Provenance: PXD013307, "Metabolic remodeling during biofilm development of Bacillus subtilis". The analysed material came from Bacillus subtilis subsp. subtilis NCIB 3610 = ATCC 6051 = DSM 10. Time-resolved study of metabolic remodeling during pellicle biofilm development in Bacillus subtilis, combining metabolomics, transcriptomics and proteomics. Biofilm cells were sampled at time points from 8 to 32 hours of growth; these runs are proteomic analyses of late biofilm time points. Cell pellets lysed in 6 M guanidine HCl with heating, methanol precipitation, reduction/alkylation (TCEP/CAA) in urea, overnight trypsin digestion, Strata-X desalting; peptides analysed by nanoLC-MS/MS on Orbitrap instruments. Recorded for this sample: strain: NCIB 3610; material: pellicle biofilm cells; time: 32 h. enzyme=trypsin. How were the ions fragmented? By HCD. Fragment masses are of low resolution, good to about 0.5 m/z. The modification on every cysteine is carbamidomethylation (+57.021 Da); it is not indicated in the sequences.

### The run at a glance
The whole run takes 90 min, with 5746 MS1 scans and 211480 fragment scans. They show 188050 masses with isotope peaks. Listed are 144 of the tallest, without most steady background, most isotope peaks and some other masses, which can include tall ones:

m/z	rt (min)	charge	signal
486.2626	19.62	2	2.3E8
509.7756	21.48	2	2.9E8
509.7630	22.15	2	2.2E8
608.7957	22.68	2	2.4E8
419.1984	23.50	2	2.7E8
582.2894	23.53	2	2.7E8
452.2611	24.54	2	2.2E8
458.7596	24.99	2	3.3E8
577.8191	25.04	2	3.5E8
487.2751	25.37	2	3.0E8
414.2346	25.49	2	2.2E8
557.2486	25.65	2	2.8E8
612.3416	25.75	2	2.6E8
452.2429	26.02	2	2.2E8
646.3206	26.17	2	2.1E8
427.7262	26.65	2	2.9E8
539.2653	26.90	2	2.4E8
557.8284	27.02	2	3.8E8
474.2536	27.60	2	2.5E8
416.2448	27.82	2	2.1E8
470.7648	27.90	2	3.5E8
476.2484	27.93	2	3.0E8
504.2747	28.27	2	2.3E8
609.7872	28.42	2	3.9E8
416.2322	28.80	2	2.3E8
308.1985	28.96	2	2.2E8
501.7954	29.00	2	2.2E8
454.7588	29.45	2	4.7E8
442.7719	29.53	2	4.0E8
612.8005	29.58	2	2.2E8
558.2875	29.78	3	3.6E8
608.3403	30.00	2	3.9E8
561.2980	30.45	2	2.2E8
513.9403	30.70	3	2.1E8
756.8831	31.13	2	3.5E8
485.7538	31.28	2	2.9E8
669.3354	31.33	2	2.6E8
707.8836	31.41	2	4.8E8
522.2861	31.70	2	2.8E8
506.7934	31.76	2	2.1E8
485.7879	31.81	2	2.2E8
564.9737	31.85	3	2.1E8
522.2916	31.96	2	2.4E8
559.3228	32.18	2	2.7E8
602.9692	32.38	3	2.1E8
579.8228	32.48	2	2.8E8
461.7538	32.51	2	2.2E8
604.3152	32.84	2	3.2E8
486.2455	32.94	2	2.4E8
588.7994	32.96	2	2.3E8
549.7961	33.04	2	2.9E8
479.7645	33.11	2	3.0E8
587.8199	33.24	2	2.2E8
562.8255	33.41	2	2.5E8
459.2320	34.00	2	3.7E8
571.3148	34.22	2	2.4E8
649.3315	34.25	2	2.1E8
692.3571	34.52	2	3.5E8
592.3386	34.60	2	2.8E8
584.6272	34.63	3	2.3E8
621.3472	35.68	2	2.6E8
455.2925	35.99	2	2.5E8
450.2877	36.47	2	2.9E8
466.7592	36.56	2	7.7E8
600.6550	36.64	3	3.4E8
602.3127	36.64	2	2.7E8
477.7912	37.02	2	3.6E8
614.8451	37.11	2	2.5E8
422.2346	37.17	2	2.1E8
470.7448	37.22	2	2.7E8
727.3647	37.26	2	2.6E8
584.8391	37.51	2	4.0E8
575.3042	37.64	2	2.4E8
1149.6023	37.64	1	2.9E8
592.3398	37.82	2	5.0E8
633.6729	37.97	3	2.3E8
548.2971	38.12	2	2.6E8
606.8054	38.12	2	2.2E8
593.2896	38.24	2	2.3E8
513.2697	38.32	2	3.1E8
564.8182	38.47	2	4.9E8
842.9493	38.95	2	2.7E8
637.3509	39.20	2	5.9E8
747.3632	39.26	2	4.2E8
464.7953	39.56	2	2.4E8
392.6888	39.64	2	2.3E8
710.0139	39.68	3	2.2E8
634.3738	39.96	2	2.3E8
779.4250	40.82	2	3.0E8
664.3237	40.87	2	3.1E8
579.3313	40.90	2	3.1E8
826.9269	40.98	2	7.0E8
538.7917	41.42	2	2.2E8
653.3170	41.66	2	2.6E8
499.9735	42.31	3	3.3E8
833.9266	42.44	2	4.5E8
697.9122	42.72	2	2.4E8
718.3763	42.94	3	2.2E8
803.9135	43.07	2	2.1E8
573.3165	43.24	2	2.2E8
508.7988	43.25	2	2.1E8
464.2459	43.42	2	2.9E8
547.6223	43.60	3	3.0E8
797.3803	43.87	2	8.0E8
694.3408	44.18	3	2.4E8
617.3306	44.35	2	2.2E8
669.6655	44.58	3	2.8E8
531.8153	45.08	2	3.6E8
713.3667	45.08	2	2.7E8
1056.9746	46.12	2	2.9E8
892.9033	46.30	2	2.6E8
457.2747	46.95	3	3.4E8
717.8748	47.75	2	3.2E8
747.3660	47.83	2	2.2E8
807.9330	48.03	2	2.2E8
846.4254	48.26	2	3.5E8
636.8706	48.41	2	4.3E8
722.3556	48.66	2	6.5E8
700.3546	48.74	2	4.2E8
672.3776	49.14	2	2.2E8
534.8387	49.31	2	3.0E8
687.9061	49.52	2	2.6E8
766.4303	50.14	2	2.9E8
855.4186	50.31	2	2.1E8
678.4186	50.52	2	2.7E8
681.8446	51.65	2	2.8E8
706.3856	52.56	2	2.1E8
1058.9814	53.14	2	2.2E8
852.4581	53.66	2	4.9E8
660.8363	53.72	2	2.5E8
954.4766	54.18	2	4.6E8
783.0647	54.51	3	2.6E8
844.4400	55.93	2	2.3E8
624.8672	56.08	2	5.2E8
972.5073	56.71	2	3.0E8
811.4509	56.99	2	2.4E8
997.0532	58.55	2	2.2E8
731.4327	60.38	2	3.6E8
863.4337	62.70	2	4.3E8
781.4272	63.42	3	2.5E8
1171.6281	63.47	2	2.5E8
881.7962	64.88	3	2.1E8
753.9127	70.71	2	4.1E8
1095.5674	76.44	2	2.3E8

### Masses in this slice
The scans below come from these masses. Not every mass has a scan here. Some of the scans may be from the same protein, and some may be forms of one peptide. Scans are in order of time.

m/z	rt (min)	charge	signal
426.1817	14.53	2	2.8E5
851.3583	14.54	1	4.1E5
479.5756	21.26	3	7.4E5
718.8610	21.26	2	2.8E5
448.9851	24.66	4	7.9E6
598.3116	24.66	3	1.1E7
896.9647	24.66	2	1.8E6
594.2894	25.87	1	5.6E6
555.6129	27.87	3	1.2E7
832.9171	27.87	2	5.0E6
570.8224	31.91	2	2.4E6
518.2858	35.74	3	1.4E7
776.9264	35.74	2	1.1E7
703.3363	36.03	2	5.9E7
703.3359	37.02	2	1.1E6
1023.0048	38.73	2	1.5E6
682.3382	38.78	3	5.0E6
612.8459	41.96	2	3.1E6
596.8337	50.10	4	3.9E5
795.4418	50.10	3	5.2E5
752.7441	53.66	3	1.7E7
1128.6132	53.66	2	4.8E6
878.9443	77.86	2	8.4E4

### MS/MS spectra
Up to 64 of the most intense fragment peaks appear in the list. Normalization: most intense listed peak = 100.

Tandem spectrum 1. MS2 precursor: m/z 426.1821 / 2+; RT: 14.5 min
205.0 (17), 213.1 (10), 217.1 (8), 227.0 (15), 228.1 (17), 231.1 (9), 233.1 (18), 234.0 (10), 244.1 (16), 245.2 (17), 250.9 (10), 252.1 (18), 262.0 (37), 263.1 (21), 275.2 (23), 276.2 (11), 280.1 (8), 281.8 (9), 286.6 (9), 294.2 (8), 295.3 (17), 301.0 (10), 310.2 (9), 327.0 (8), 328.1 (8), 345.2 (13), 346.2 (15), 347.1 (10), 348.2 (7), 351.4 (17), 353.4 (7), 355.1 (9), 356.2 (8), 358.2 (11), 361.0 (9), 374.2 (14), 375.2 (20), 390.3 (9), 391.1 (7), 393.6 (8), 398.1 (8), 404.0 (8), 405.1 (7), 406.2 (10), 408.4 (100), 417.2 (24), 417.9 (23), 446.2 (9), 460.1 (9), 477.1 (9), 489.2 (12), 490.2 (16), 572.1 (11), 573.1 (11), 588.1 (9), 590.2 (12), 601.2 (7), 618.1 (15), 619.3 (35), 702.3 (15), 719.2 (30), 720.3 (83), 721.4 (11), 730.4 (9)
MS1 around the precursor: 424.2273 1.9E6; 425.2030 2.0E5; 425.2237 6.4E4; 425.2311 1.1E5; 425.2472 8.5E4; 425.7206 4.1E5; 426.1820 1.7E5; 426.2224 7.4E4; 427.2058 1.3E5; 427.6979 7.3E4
Proposed peptide: LNM(+15.99)NTEN (98%)
From: Bacillopeptidase F (bpr, P16397)
Peak identities:
  228.1 b2
  262.0 y2
  358.2 b3-NH3
  375.2 b3
  417.2 precursor-H2O++
  477.1 y4
  489.2 b4
  590.2 b5
  702.3 b6-NH3
  719.2 b6

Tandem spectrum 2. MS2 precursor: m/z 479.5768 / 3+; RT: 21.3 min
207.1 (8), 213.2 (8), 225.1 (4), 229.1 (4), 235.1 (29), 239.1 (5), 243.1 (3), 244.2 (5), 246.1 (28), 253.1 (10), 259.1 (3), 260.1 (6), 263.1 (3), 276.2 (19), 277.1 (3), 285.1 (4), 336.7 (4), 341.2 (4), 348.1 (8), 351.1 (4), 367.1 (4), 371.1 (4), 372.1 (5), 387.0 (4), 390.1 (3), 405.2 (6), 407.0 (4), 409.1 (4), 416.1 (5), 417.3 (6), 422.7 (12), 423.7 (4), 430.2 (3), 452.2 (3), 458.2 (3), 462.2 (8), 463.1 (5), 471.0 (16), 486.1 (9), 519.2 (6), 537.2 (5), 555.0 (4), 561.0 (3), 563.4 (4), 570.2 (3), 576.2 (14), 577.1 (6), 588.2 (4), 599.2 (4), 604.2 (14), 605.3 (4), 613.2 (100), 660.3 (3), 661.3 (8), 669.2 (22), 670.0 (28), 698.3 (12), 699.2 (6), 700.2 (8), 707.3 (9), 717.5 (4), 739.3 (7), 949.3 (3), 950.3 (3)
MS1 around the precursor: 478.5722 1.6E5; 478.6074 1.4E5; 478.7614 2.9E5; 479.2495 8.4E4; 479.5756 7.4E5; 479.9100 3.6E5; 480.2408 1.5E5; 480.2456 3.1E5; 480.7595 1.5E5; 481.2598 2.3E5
Proposed peptide: VIVRDDYGNETR (99%)
From: Bacillopeptidase F (bpr, P16397)
Peak identities:
  213.2 b2
  235.1 b4++
  276.2 y2
  405.2 y3
  422.7 b7-NH3++ or b7-H2O++
  519.2 y4
  563.4 y9++
  576.2 y5
  577.1 y5 M+1
  604.2 y10-NH3++ or y10-H2O++
  613.2 y10++
  669.2 y11++
  698.3 b6
  699.2 b6 M+1
  739.3 y6

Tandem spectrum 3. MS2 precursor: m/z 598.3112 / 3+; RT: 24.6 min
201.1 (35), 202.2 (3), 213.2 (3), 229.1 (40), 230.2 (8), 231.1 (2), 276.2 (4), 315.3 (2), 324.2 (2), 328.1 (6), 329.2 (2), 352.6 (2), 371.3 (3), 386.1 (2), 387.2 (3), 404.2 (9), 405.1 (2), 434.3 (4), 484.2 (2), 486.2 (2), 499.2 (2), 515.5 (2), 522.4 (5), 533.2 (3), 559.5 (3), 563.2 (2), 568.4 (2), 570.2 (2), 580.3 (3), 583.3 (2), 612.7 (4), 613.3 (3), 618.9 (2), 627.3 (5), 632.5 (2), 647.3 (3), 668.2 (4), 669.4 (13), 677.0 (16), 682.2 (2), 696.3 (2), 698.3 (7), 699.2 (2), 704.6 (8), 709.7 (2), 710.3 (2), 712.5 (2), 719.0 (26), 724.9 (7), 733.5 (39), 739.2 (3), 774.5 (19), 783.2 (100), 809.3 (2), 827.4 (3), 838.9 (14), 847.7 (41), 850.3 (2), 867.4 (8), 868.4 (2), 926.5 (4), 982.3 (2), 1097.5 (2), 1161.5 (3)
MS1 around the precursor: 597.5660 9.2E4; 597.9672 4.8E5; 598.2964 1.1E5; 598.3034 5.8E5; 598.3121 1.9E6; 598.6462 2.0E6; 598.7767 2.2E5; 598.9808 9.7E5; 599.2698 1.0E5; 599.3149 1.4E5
Proposed peptide: VEVIVRDDYGNETRK (99%)
From: Bacillopeptidase F (bpr, P16397)
Peak identities:
  201.1 a2
  229.1 b2
  328.1 b3
  387.2 y3-NH3
  404.2 y3
  405.1 y3 M+1
  434.3 y7++
  533.2 y4
  627.3 y10++
  647.3 y5
  677.0 y11++
  733.5 y12++
  783.2 y13++
  838.9 y14-NH3++ or y14-H2O++
  847.7 y14++
  867.4 y7
  868.4 y7 M+1
  926.5 b8
  1097.5 y9

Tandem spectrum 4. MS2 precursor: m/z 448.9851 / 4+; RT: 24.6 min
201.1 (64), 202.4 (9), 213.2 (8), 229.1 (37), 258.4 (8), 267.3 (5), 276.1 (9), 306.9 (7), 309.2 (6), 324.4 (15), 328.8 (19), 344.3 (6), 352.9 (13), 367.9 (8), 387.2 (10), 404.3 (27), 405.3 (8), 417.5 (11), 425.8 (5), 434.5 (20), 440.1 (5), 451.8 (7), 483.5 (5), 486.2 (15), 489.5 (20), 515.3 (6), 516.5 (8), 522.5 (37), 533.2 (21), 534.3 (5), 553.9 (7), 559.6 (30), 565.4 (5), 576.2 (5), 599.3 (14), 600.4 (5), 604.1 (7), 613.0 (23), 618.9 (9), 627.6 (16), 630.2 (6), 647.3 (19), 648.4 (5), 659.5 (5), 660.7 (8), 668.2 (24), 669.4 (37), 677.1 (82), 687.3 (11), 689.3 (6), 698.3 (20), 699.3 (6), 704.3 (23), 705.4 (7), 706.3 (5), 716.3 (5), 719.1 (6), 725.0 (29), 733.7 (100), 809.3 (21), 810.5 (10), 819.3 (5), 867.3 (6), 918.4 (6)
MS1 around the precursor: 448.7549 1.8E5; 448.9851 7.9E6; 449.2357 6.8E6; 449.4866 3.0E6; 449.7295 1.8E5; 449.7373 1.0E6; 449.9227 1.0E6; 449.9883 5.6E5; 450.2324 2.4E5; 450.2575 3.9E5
Same neutral mass as scan 3, at another charge and at about the same time. Recurring here: scan 3's y3, y4, y5, y7, y7++, y10++, y11++ and y12++.
Proposed peptide: VEVIVRDDYGNETRK (99%)
From: Bacillopeptidase F (bpr, P16397)
Peak identities:
  201.1 a2
  229.1 b2
  267.3 y4++
  324.4 y5++
  352.9 y6++
  387.2 y3-NH3
  404.3 y3
  405.3 y3 M+1
  434.5 y7++
  489.5 y12+++
  515.3 y4-H2O
  522.5 y13+++
  533.2 y4
  534.3 y4 M+1
  627.6 y10++
  647.3 y5
  648.4 y5 M+1
  677.1 y11++
  687.3 y6-NH3
  704.3 y6
  705.4 y6 M+1
  733.7 y12++
  867.3 y7

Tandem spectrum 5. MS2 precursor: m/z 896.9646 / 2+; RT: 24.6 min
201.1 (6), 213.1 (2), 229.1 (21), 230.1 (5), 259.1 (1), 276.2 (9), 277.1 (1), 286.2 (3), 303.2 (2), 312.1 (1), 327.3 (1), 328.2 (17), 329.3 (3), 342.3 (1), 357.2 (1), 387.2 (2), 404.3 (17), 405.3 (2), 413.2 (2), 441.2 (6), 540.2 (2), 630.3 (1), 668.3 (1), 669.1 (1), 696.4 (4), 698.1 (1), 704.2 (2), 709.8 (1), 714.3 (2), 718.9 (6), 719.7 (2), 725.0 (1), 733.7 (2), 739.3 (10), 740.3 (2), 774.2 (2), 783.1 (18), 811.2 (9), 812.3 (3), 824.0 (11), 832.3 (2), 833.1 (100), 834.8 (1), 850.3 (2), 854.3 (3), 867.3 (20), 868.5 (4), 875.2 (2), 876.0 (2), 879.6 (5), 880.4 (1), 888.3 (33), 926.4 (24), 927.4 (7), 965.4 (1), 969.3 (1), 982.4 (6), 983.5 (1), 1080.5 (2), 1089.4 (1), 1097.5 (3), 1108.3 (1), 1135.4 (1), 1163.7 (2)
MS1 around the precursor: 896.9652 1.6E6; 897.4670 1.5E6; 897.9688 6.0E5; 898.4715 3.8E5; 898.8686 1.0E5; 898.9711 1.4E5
Same neutral mass as scan 3, in a different charge state and at about the same time. Shared peaks include scan 3's b2, b3, b8, y3, y7, y9 and y13++.
Proposed peptide: VEVIVRDDYGNETRK (99%)
From: Bacillopeptidase F (bpr, P16397)
Peak identities:
  201.1 a2
  229.1 b2
  286.2 y2-NH3
  328.2 b3
  387.2 y3-NH3
  404.3 y3
  405.3 y3 M+1
  441.2 b4
  696.4 b6
  704.2 y6
  783.1 y13++
  811.2 b7
  812.3 b7 M+1
  824.0 b14++
  850.3 y7-NH3
  867.3 y7
  868.5 y7 M+1
  926.4 b8
  927.4 b8 M+1
  982.4 y8
  983.5 y8 M+1
  1097.5 y9

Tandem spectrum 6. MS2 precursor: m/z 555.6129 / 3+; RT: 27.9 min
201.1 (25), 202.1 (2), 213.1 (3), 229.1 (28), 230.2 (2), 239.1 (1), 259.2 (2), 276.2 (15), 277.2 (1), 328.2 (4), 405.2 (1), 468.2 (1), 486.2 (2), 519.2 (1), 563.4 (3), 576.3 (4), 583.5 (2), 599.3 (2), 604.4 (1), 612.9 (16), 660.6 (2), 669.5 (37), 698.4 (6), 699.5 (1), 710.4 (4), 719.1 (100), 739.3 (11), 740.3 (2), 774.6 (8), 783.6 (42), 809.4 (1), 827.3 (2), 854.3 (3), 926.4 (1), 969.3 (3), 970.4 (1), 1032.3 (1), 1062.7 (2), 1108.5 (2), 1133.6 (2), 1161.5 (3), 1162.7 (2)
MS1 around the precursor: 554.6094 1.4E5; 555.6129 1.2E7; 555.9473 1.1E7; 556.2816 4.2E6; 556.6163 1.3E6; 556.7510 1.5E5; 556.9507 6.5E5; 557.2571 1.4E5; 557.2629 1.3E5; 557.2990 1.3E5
Relative to scan 4, this peptide measures about 128.09 Da lighter. The peaks in common include scan 4's b2. Shifted by that mass, divided by the ion's charge: that scan's y3 to 276.2 (y2 here), y6 to 576.3 (y5 here), y7 to 739.3 (y6 here), y10++ to 563.4 (y9++ here), y11++ to 612.9 (y10++ here).
Proposed peptide: VEVIVRDDYGNETR (99%)
From: Bacillopeptidase F (bpr, P16397)
Peak identities:
  201.1 a2
  229.1 b2
  276.2 y2
  328.2 b3
  563.4 y9++
  576.3 y5
  612.9 y10++
  669.5 y11++
  719.1 y12++
  739.3 y6
  740.3 y6 M+1
  783.6 y13++
  854.3 y7
  969.3 y8
  970.4 y8 M+1
  1108.5 y9-NH3

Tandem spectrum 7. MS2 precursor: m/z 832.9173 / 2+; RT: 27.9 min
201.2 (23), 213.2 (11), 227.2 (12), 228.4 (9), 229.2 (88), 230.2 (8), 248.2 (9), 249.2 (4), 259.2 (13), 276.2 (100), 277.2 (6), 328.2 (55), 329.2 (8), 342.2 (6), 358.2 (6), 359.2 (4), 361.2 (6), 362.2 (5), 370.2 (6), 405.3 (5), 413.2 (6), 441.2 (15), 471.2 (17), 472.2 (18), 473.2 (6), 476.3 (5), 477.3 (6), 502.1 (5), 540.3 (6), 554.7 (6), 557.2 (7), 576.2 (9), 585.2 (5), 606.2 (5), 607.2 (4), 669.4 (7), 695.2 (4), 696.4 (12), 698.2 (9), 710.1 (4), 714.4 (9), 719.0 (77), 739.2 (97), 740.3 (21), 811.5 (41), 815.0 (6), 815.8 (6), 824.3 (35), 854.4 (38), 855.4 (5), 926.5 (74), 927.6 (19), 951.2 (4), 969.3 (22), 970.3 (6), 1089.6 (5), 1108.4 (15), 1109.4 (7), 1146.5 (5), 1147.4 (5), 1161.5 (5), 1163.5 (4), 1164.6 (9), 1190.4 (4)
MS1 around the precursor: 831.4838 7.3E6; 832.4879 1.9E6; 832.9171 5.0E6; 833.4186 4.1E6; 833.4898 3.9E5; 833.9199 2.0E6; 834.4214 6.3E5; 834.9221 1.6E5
The same neutral mass as scan 6, in a different charge state and at about the same time. Recurring here: scan 6's b3, y2, y5, y6, y7, y8, y11++ and y12++.
Proposed peptide: VEVIVRDDYGNETR (99%)
From: Bacillopeptidase F (bpr, P16397)
Peak identities:
  201.2 a2
  229.2 b2
  259.2 y2-NH3
  276.2 y2
  328.2 b3
  405.3 y3
  413.2 a4
  441.2 b4
  502.1 y4-NH3
  540.3 b5
  576.2 y5
  669.4 y11++
  696.4 b6
  719.0 y12++
  739.2 y6
  740.3 y6 M+1
  811.5 b7
  824.3 precursor-H2O++
  854.4 y7
  855.4 y7 M+1
  926.5 b8
  927.6 b8 M+1
  969.3 y8
  970.3 y8 M+1
  1089.6 b9
  1108.4 y9-NH3
  1109.4 y9-NH3 M+1
  1146.5 b10
  1147.4 b10 M+1

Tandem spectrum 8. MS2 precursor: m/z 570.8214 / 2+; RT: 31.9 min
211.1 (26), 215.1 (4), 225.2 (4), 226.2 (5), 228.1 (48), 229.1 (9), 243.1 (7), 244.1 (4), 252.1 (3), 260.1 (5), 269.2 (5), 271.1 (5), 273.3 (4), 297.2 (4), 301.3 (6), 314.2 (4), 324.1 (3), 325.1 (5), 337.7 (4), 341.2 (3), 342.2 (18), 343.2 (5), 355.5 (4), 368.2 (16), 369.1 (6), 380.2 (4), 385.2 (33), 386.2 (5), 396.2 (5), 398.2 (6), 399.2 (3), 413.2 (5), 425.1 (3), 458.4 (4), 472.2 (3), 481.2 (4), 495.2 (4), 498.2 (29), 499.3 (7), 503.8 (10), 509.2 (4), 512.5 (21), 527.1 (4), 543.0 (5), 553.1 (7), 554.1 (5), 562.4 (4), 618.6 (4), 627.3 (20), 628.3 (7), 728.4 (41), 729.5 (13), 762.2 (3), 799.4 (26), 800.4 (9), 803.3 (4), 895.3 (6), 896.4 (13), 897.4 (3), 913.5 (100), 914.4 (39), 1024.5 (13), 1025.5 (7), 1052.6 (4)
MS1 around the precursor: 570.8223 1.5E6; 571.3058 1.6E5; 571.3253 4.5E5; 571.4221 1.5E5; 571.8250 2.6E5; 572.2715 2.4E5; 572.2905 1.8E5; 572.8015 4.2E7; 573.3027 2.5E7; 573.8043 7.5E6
Proposed peptide: VQNATELPLR (99%)
From: Bacillopeptidase F (bpr, P16397)
Peak identities:
  211.1 b2-NH3
  228.1 b2
  271.1 y2-NH3
  324.1 b3-H2O
  325.1 b3-NH3
  342.2 b3
  368.2 y3-NH3
  369.1 y3-NH3 M+1
  385.2 y3
  386.2 y3 M+1
  396.2 b4-NH3
  413.2 b4
  498.2 y4
  499.3 y4 M+1
  512.5 y9-H2O++
  627.3 y5
  628.3 y5 M+1
  728.4 y6
  729.5 y6 M+1
  799.4 y7
  800.4 y7 M+1
  896.4 y8-NH3
  897.4 y8-NH3 M+1
  913.5 y8
  914.4 y8 M+1
  1024.5 y9-NH3
  1025.5 y9-NH3 M+1

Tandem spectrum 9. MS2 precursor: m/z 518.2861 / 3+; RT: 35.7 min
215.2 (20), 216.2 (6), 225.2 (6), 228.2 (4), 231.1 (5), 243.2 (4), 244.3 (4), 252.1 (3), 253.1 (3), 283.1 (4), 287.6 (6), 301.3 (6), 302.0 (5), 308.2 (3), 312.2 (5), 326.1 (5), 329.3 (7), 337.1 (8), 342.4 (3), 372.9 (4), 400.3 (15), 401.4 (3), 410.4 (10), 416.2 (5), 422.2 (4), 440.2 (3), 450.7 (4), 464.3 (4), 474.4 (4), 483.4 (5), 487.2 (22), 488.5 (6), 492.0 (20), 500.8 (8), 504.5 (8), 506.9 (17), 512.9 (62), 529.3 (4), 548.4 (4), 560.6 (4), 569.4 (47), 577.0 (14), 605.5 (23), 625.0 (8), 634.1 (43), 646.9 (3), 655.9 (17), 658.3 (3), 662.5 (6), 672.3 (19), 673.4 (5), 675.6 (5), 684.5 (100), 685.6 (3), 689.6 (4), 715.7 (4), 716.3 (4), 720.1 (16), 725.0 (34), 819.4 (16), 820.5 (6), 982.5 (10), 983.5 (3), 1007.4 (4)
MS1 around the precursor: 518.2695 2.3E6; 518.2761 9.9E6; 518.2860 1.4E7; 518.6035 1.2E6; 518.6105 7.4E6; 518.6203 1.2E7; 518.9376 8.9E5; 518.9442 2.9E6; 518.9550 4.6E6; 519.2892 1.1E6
Proposed peptide: NATELPLREISPGR (99%)
From: Bacillopeptidase F (bpr, P16397)
Peak identities:
  215.2 y2-NH3
  329.3 y3
  464.3 y8++
  512.9 y9++ or b9++
  569.4 y10++ or b10++
  625.0 y11-H2O++
  634.1 y11++
  658.3 y6
  684.5 y12++
  720.1 y13++

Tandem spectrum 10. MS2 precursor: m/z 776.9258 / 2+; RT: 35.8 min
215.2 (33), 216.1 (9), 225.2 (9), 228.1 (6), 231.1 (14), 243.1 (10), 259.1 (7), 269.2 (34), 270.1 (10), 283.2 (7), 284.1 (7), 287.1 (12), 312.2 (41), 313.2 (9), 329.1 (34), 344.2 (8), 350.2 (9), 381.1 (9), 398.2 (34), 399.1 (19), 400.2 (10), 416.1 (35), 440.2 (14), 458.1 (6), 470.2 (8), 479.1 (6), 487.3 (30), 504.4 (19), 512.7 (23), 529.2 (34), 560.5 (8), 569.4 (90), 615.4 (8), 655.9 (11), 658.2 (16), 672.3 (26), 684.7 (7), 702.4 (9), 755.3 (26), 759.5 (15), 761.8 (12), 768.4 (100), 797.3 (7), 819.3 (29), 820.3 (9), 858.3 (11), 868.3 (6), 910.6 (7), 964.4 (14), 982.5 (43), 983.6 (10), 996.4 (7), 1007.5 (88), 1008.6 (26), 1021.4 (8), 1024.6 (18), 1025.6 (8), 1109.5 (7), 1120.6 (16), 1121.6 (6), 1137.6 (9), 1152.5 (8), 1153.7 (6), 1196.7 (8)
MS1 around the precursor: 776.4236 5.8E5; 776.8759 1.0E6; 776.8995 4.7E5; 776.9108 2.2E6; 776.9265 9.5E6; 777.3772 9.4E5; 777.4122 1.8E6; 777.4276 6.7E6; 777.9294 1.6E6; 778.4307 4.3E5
Proposed peptide: NATELPLREISPGR (99%)
From: Bacillopeptidase F (bpr, P16397)
Peak identities:
  259.1 a3
  287.1 b3
  329.1 y3
  398.2 b4-H2O or y4-H2O
  416.1 b4 or y4
  512.7 y9++ or b9++
  529.2 y5 or b5
  569.4 y10++ or b10++
  658.2 y6
  797.3 y7-NH3
  910.6 y8-NH3
  996.4 a9
  1007.5 y9-NH3 or b9-NH3
  1024.6 y9
  1025.6 y9 M+1
  1109.5 a10
  1120.6 b10-NH3 or y10-NH3
  1137.6 y10 or b10
  1196.7 a11

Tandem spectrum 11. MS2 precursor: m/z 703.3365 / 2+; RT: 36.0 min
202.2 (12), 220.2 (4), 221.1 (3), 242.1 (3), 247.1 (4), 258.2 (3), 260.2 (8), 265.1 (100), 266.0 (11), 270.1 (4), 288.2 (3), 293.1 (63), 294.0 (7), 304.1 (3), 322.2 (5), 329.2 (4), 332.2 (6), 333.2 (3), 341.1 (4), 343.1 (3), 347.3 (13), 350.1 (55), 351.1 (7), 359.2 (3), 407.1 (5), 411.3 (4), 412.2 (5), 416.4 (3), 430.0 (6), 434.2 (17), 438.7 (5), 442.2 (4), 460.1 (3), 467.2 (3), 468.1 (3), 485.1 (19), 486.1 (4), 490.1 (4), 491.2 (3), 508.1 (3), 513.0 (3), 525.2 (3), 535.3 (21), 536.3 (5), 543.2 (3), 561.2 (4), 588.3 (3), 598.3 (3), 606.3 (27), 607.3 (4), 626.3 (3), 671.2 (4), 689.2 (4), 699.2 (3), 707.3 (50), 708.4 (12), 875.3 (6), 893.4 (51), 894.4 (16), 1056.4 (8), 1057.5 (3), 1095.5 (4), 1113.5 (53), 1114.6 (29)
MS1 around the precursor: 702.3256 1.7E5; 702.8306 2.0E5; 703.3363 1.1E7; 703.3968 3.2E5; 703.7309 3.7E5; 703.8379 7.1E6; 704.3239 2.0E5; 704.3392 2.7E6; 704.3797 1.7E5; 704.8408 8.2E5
Proposed peptide: YEGYWTATSSIK (99%)
From: Bacillopeptidase F (bpr, P16397)
Peak identities:
  242.1 y2-H2O
  260.2 y2
  265.1 a2
  293.1 b2
  322.2 a3
  329.2 y3-H2O
  332.2 b3-H2O
  347.3 y3
  350.1 b3
  351.1 b3 M+1
  434.2 y4
  485.1 a4
  535.3 y5
  536.3 y5 M+1
  588.3 y6-H2O
  606.3 y6
  607.3 y6 M+1
  671.2 a5
  699.2 b5
  707.3 y7
  708.4 y7 M+1
  875.3 y8-H2O
  893.4 y8
  894.4 y8 M+1
  1056.4 y9
  1057.5 y9 M+1
  1095.5 y10-H2O
  1113.5 y10
  1114.6 y10 M+1

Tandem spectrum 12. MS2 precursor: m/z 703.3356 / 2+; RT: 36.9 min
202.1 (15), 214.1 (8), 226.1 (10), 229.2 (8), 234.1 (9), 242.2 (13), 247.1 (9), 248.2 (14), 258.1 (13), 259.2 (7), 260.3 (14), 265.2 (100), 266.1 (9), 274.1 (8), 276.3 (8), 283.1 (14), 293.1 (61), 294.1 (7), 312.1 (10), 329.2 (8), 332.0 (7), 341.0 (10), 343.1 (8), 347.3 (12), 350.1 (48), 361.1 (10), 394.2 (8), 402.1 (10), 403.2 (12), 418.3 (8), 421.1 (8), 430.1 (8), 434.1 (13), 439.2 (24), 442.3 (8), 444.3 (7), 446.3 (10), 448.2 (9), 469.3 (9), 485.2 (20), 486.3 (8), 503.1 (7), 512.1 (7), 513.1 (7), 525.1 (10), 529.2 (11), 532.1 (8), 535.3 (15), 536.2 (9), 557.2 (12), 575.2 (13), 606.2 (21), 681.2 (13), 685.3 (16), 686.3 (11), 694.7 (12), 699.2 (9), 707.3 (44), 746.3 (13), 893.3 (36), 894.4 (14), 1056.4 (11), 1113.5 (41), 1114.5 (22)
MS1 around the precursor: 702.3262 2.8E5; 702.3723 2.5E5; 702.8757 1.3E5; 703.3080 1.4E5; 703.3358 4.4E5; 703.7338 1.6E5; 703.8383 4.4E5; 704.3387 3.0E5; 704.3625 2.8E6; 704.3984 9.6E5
The same precursor as scan 11. Shared peaks include that scan's y3, y4, y5, y6, y7, y8, y9 and y10.
Proposed peptide: YEGYWTATSSIK (99%)
From: Bacillopeptidase F (bpr, P16397)
Peak identities:
  242.2 y2-H2O
  260.3 y2
  265.2 a2
  293.1 b2
  329.2 y3-H2O
  332.0 b3-H2O
  347.3 y3
  350.1 b3
  434.1 y4
  485.2 a4
  513.1 b4
  535.3 y5
  606.2 y6
  681.2 b5-H2O
  699.2 b5
  707.3 y7
  893.3 y8
  894.4 y8 M+1
  1056.4 y9
  1113.5 y10
  1114.5 y10 M+1

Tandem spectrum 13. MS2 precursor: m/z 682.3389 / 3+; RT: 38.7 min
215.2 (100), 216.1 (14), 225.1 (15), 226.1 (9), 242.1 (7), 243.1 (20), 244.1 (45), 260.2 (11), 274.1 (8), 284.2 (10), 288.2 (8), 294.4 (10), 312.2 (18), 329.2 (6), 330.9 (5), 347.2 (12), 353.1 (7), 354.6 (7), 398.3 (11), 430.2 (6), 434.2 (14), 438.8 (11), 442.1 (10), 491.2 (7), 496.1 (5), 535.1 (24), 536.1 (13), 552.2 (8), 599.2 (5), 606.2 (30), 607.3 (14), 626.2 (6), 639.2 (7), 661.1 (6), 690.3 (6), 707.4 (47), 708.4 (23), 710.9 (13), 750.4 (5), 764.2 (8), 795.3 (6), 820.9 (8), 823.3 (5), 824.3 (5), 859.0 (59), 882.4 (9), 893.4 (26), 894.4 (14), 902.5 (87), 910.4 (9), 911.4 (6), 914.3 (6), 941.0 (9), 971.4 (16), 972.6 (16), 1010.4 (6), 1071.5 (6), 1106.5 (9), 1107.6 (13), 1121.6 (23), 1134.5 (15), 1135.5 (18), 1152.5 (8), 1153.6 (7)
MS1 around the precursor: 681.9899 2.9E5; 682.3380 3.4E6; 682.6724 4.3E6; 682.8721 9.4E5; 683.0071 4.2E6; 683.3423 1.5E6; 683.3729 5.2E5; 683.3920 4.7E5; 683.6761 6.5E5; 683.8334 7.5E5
Against scan 11, the neutral mass is about 639.34 Da heavier. Shared peaks include scan 11's y2, y3, y4, y6, y7 and y8.
Proposed peptide: EISPGRYEGYWTATSSIK (90%)
From: Bacillopeptidase F (bpr, P16397)
Peak identities:
  215.2 a2
  225.1 b2-H2O
  242.1 y2-H2O
  243.1 b2
  260.2 y2
  312.2 b3-H2O
  329.2 y3-H2O
  347.2 y3
  434.2 y4
  606.2 y6
  607.3 y6 M+1
  690.3 y7-NH3
  707.4 y7
  708.4 y7 M+1
  893.4 y8
  894.4 y8 M+1
  914.3 b8-H2O
  941.0 b17-H2O++
  971.4 b9-H2O
  1134.5 b10-H2O
  1135.5 b10-NH3
  1152.5 b10

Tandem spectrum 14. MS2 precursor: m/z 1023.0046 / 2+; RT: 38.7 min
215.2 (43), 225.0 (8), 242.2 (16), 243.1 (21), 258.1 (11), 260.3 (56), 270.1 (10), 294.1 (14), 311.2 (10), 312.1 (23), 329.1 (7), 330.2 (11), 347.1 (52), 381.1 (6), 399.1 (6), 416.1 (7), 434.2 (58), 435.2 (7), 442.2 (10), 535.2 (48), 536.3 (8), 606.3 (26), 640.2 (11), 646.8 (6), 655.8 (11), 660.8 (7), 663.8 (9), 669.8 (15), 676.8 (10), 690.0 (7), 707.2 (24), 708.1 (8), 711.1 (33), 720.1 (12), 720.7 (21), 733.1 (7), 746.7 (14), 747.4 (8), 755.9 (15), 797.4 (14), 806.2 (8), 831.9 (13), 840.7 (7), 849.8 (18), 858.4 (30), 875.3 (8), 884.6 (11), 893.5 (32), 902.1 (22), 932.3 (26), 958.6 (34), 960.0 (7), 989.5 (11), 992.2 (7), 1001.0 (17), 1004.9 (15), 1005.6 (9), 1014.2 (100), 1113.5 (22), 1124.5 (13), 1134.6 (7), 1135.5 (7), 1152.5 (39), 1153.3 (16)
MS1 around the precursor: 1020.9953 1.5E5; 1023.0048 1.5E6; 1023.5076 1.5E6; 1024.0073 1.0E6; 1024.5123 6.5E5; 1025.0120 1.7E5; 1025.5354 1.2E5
The same neutral mass as scan 13, at another charge and at about the same time. Recurring here: scan 13's b2, b10, y2, y3, y4, y6 and y8.
Proposed peptide: EISPGRYEGYWTATSSIK (99%)
From: Bacillopeptidase F (bpr, P16397)
Peak identities:
  215.2 a2
  225.0 b2-H2O
  242.2 y2-H2O
  243.1 b2
  260.3 y2
  312.1 b3-H2O
  329.1 y3-H2O
  330.2 b3 or y3-NH3
  347.1 y3
  399.1 a4
  416.1 y4-H2O
  434.2 y4
  435.2 y4 M+1
  535.2 y5
  536.3 y5 M+1
  606.3 y6
  640.2 b6
  669.8 b11++
  755.9 b13++
  858.4 y15++
  875.3 y8-H2O
  893.5 y8
  902.1 y16++
  932.3 b8
  958.6 y17++
  989.5 b9
  1014.2 precursor-H2O++
  1113.5 y10
  1124.5 a10
  1134.6 b10-H2O
  1135.5 b10-NH3
  1152.5 b10
  1153.3 b10 M+1

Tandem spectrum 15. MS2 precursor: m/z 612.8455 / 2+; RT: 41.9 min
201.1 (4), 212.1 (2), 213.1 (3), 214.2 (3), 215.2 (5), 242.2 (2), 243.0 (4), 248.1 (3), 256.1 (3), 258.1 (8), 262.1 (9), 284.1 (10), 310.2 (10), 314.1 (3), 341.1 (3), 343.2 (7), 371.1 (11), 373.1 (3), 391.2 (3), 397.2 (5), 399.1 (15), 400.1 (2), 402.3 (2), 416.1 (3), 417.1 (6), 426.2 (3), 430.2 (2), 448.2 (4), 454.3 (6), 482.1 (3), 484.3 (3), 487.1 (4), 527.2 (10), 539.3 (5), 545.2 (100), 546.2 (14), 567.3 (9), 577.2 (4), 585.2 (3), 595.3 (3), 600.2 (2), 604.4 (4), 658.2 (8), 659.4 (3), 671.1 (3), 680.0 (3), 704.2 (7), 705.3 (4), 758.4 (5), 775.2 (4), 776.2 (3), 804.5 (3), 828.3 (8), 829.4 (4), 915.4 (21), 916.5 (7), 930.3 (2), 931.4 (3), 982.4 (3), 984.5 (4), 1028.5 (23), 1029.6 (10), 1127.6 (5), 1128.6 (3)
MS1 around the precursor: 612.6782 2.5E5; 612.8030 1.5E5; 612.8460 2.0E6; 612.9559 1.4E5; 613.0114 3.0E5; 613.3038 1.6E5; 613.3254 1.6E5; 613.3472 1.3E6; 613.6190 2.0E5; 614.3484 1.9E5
Proposed peptide: PVISGLIPGEDK (99%)
From: Bacillopeptidase F (bpr, P16397)
Peak identities:
  262.1 y2
  310.2 b3
  373.1 y3-H2O
  391.2 y3
  397.2 b4
  426.2 a5
  430.2 y4-H2O
  448.2 y4
  454.3 b5
  527.2 y5-H2O
  539.3 a6
  545.2 y5
  546.2 y5 M+1
  567.3 b6
  658.2 y6
  828.3 y8
  829.4 y8 M+1
  915.4 y9
  916.5 y9 M+1
  1028.5 y10
  1029.6 y10 M+1
  1127.6 y11
  1128.6 y11 M+1

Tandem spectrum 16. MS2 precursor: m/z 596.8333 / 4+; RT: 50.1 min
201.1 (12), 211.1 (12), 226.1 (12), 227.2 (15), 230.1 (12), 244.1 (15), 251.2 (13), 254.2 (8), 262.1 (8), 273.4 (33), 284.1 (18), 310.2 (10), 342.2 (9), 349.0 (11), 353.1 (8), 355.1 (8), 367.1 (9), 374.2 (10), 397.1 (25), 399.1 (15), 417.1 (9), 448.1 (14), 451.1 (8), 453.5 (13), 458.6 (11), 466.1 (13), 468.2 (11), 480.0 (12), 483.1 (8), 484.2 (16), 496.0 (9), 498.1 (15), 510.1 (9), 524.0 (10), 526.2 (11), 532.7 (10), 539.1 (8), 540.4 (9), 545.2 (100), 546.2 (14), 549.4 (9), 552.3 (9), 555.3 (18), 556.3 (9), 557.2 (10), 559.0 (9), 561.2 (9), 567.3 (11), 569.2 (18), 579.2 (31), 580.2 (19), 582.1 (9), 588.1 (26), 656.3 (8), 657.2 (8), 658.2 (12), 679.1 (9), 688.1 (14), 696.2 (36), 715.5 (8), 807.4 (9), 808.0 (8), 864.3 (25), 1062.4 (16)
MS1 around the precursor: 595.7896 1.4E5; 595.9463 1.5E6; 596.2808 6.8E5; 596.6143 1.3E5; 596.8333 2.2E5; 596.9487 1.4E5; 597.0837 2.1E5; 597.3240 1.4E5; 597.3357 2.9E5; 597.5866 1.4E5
Against scan 15, the neutral mass is about 1159.63 Da heavier. Shared peaks include that scan's y2, y4, y5 and y6.
Proposed peptide: KTVIDVNFDKPVISGLIPGEDK (99%)
From: Bacillopeptidase F (bpr, P16397)
Peak identities:
  230.1 b2
  244.1 y2-H2O
  262.1 y2
  273.4 y5++
  448.1 y4
  545.2 y5
  546.2 y5 M+1
  557.2 b5
  656.3 b6
  658.2 y6
  679.1 b12++
  807.4 b15++
  864.3 b16++
  1062.4 b20++

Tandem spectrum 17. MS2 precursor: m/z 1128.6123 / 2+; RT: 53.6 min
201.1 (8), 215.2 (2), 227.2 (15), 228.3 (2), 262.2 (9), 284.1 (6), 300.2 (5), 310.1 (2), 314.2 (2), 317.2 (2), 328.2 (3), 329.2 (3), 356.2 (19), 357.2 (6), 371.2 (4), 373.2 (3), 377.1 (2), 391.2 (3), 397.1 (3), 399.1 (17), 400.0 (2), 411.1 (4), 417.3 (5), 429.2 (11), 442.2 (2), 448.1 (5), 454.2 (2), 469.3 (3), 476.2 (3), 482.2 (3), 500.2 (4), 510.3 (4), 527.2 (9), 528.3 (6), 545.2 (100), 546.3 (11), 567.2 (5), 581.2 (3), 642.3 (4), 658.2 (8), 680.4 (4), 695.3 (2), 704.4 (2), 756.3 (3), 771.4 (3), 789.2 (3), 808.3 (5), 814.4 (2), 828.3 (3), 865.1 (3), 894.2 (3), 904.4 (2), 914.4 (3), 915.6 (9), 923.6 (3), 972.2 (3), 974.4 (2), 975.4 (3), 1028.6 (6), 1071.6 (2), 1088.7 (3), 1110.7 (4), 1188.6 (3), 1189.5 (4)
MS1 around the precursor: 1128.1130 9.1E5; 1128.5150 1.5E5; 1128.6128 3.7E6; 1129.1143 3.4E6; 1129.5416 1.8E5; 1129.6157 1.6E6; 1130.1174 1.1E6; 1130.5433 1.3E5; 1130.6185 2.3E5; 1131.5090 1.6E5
Relative to scan 16, this peptide measures about 128.09 Da lighter. Recurring here: scan 16's y2, y4, y5 and y6. Shifted by that mass: that scan's b5 to 429.2 (b4 here).
Proposed peptide: TVIDVNFDKPVISGLIPGEDK (99%)
From: Bacillopeptidase F (bpr, P16397)
Peak identities:
  201.1 b2
  262.2 y2
  314.2 b3
  373.2 y3-H2O
  391.2 y3
  411.1 b4-H2O
  429.2 b4
  448.1 y4
  500.2 a5
  510.3 b5-H2O
  527.2 y5-H2O
  545.2 y5
  546.3 y5 M+1
  642.3 b6
  658.2 y6
  828.3 y8
  904.4 b8
  915.6 y9

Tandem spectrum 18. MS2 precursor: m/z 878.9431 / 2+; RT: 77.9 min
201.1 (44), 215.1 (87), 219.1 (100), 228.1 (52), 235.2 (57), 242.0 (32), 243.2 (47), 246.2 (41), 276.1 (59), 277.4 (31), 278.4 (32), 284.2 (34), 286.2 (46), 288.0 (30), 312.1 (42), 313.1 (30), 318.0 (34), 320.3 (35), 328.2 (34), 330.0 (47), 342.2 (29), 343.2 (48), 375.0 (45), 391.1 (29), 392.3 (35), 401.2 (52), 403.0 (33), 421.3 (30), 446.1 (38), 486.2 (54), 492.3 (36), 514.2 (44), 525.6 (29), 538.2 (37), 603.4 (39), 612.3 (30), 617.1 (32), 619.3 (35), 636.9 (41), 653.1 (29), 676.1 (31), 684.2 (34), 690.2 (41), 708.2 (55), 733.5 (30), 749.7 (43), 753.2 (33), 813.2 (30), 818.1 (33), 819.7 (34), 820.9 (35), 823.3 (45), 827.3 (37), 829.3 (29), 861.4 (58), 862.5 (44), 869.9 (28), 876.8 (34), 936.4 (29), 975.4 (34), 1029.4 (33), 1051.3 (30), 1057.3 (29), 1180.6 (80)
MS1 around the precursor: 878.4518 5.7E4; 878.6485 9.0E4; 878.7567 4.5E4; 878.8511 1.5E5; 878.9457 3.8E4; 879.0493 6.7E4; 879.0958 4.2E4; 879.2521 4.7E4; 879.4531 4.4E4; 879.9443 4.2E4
Proposed peptide: IAFSSAEDLDATFTIR (90%)
From: Bacillopeptidase F (bpr, P16397)
Peak identities:
  288.0 y2
  391.1 a4
  401.2 b4-H2O
  708.2 y6
  823.3 y7
  869.9 precursor-H2O++
  936.4 y8
  1051.3 y9
  1180.6 y10

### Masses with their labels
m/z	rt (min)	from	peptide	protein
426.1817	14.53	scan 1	LNM(+15.99)NTEN	bpr
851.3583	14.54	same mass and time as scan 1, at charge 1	LNM(+15.99)NTEN	bpr
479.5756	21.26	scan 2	VIVRDDYGNETR	bpr
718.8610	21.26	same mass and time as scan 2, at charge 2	VIVRDDYGNETR	bpr
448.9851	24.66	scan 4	VEVIVRDDYGNETRK	bpr
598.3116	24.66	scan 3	VEVIVRDDYGNETRK	bpr
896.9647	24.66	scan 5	VEVIVRDDYGNETRK	bpr
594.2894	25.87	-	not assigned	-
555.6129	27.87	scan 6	VEVIVRDDYGNETR	bpr
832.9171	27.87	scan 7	VEVIVRDDYGNETR	bpr
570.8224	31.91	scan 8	VQNATELPLR	bpr
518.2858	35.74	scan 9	NATELPLREISPGR	bpr
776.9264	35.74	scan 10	NATELPLREISPGR	bpr
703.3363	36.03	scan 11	YEGYWTATSSIK	bpr
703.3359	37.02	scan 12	YEGYWTATSSIK	bpr
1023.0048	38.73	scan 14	EISPGRYEGYWTATSSIK	bpr
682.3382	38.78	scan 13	EISPGRYEGYWTATSSIK	bpr
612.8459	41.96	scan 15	PVISGLIPGEDK	bpr
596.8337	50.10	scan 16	KTVIDVNFDKPVISGLIPGEDK	bpr
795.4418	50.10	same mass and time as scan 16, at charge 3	KTVIDVNFDKPVISGLIPGEDK	bpr
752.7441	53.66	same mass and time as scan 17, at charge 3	TVIDVNFDKPVISGLIPGEDK	bpr
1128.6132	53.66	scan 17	TVIDVNFDKPVISGLIPGEDK	bpr
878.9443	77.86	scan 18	IAFSSAEDLDATFTIR	bpr

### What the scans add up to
- Scans 1, 2, 3, 4, 5, 6, 7, 8, 9, 10, 11, 12, 13, 14, 15, 16, 17 and 18: 12 peptides of Bacillopeptidase F (bpr, P16397). These scans cover residues 1318-1339, 1349-1364, 1374-1401, 1407-1421 and 1427-1433 of its 1433 residues.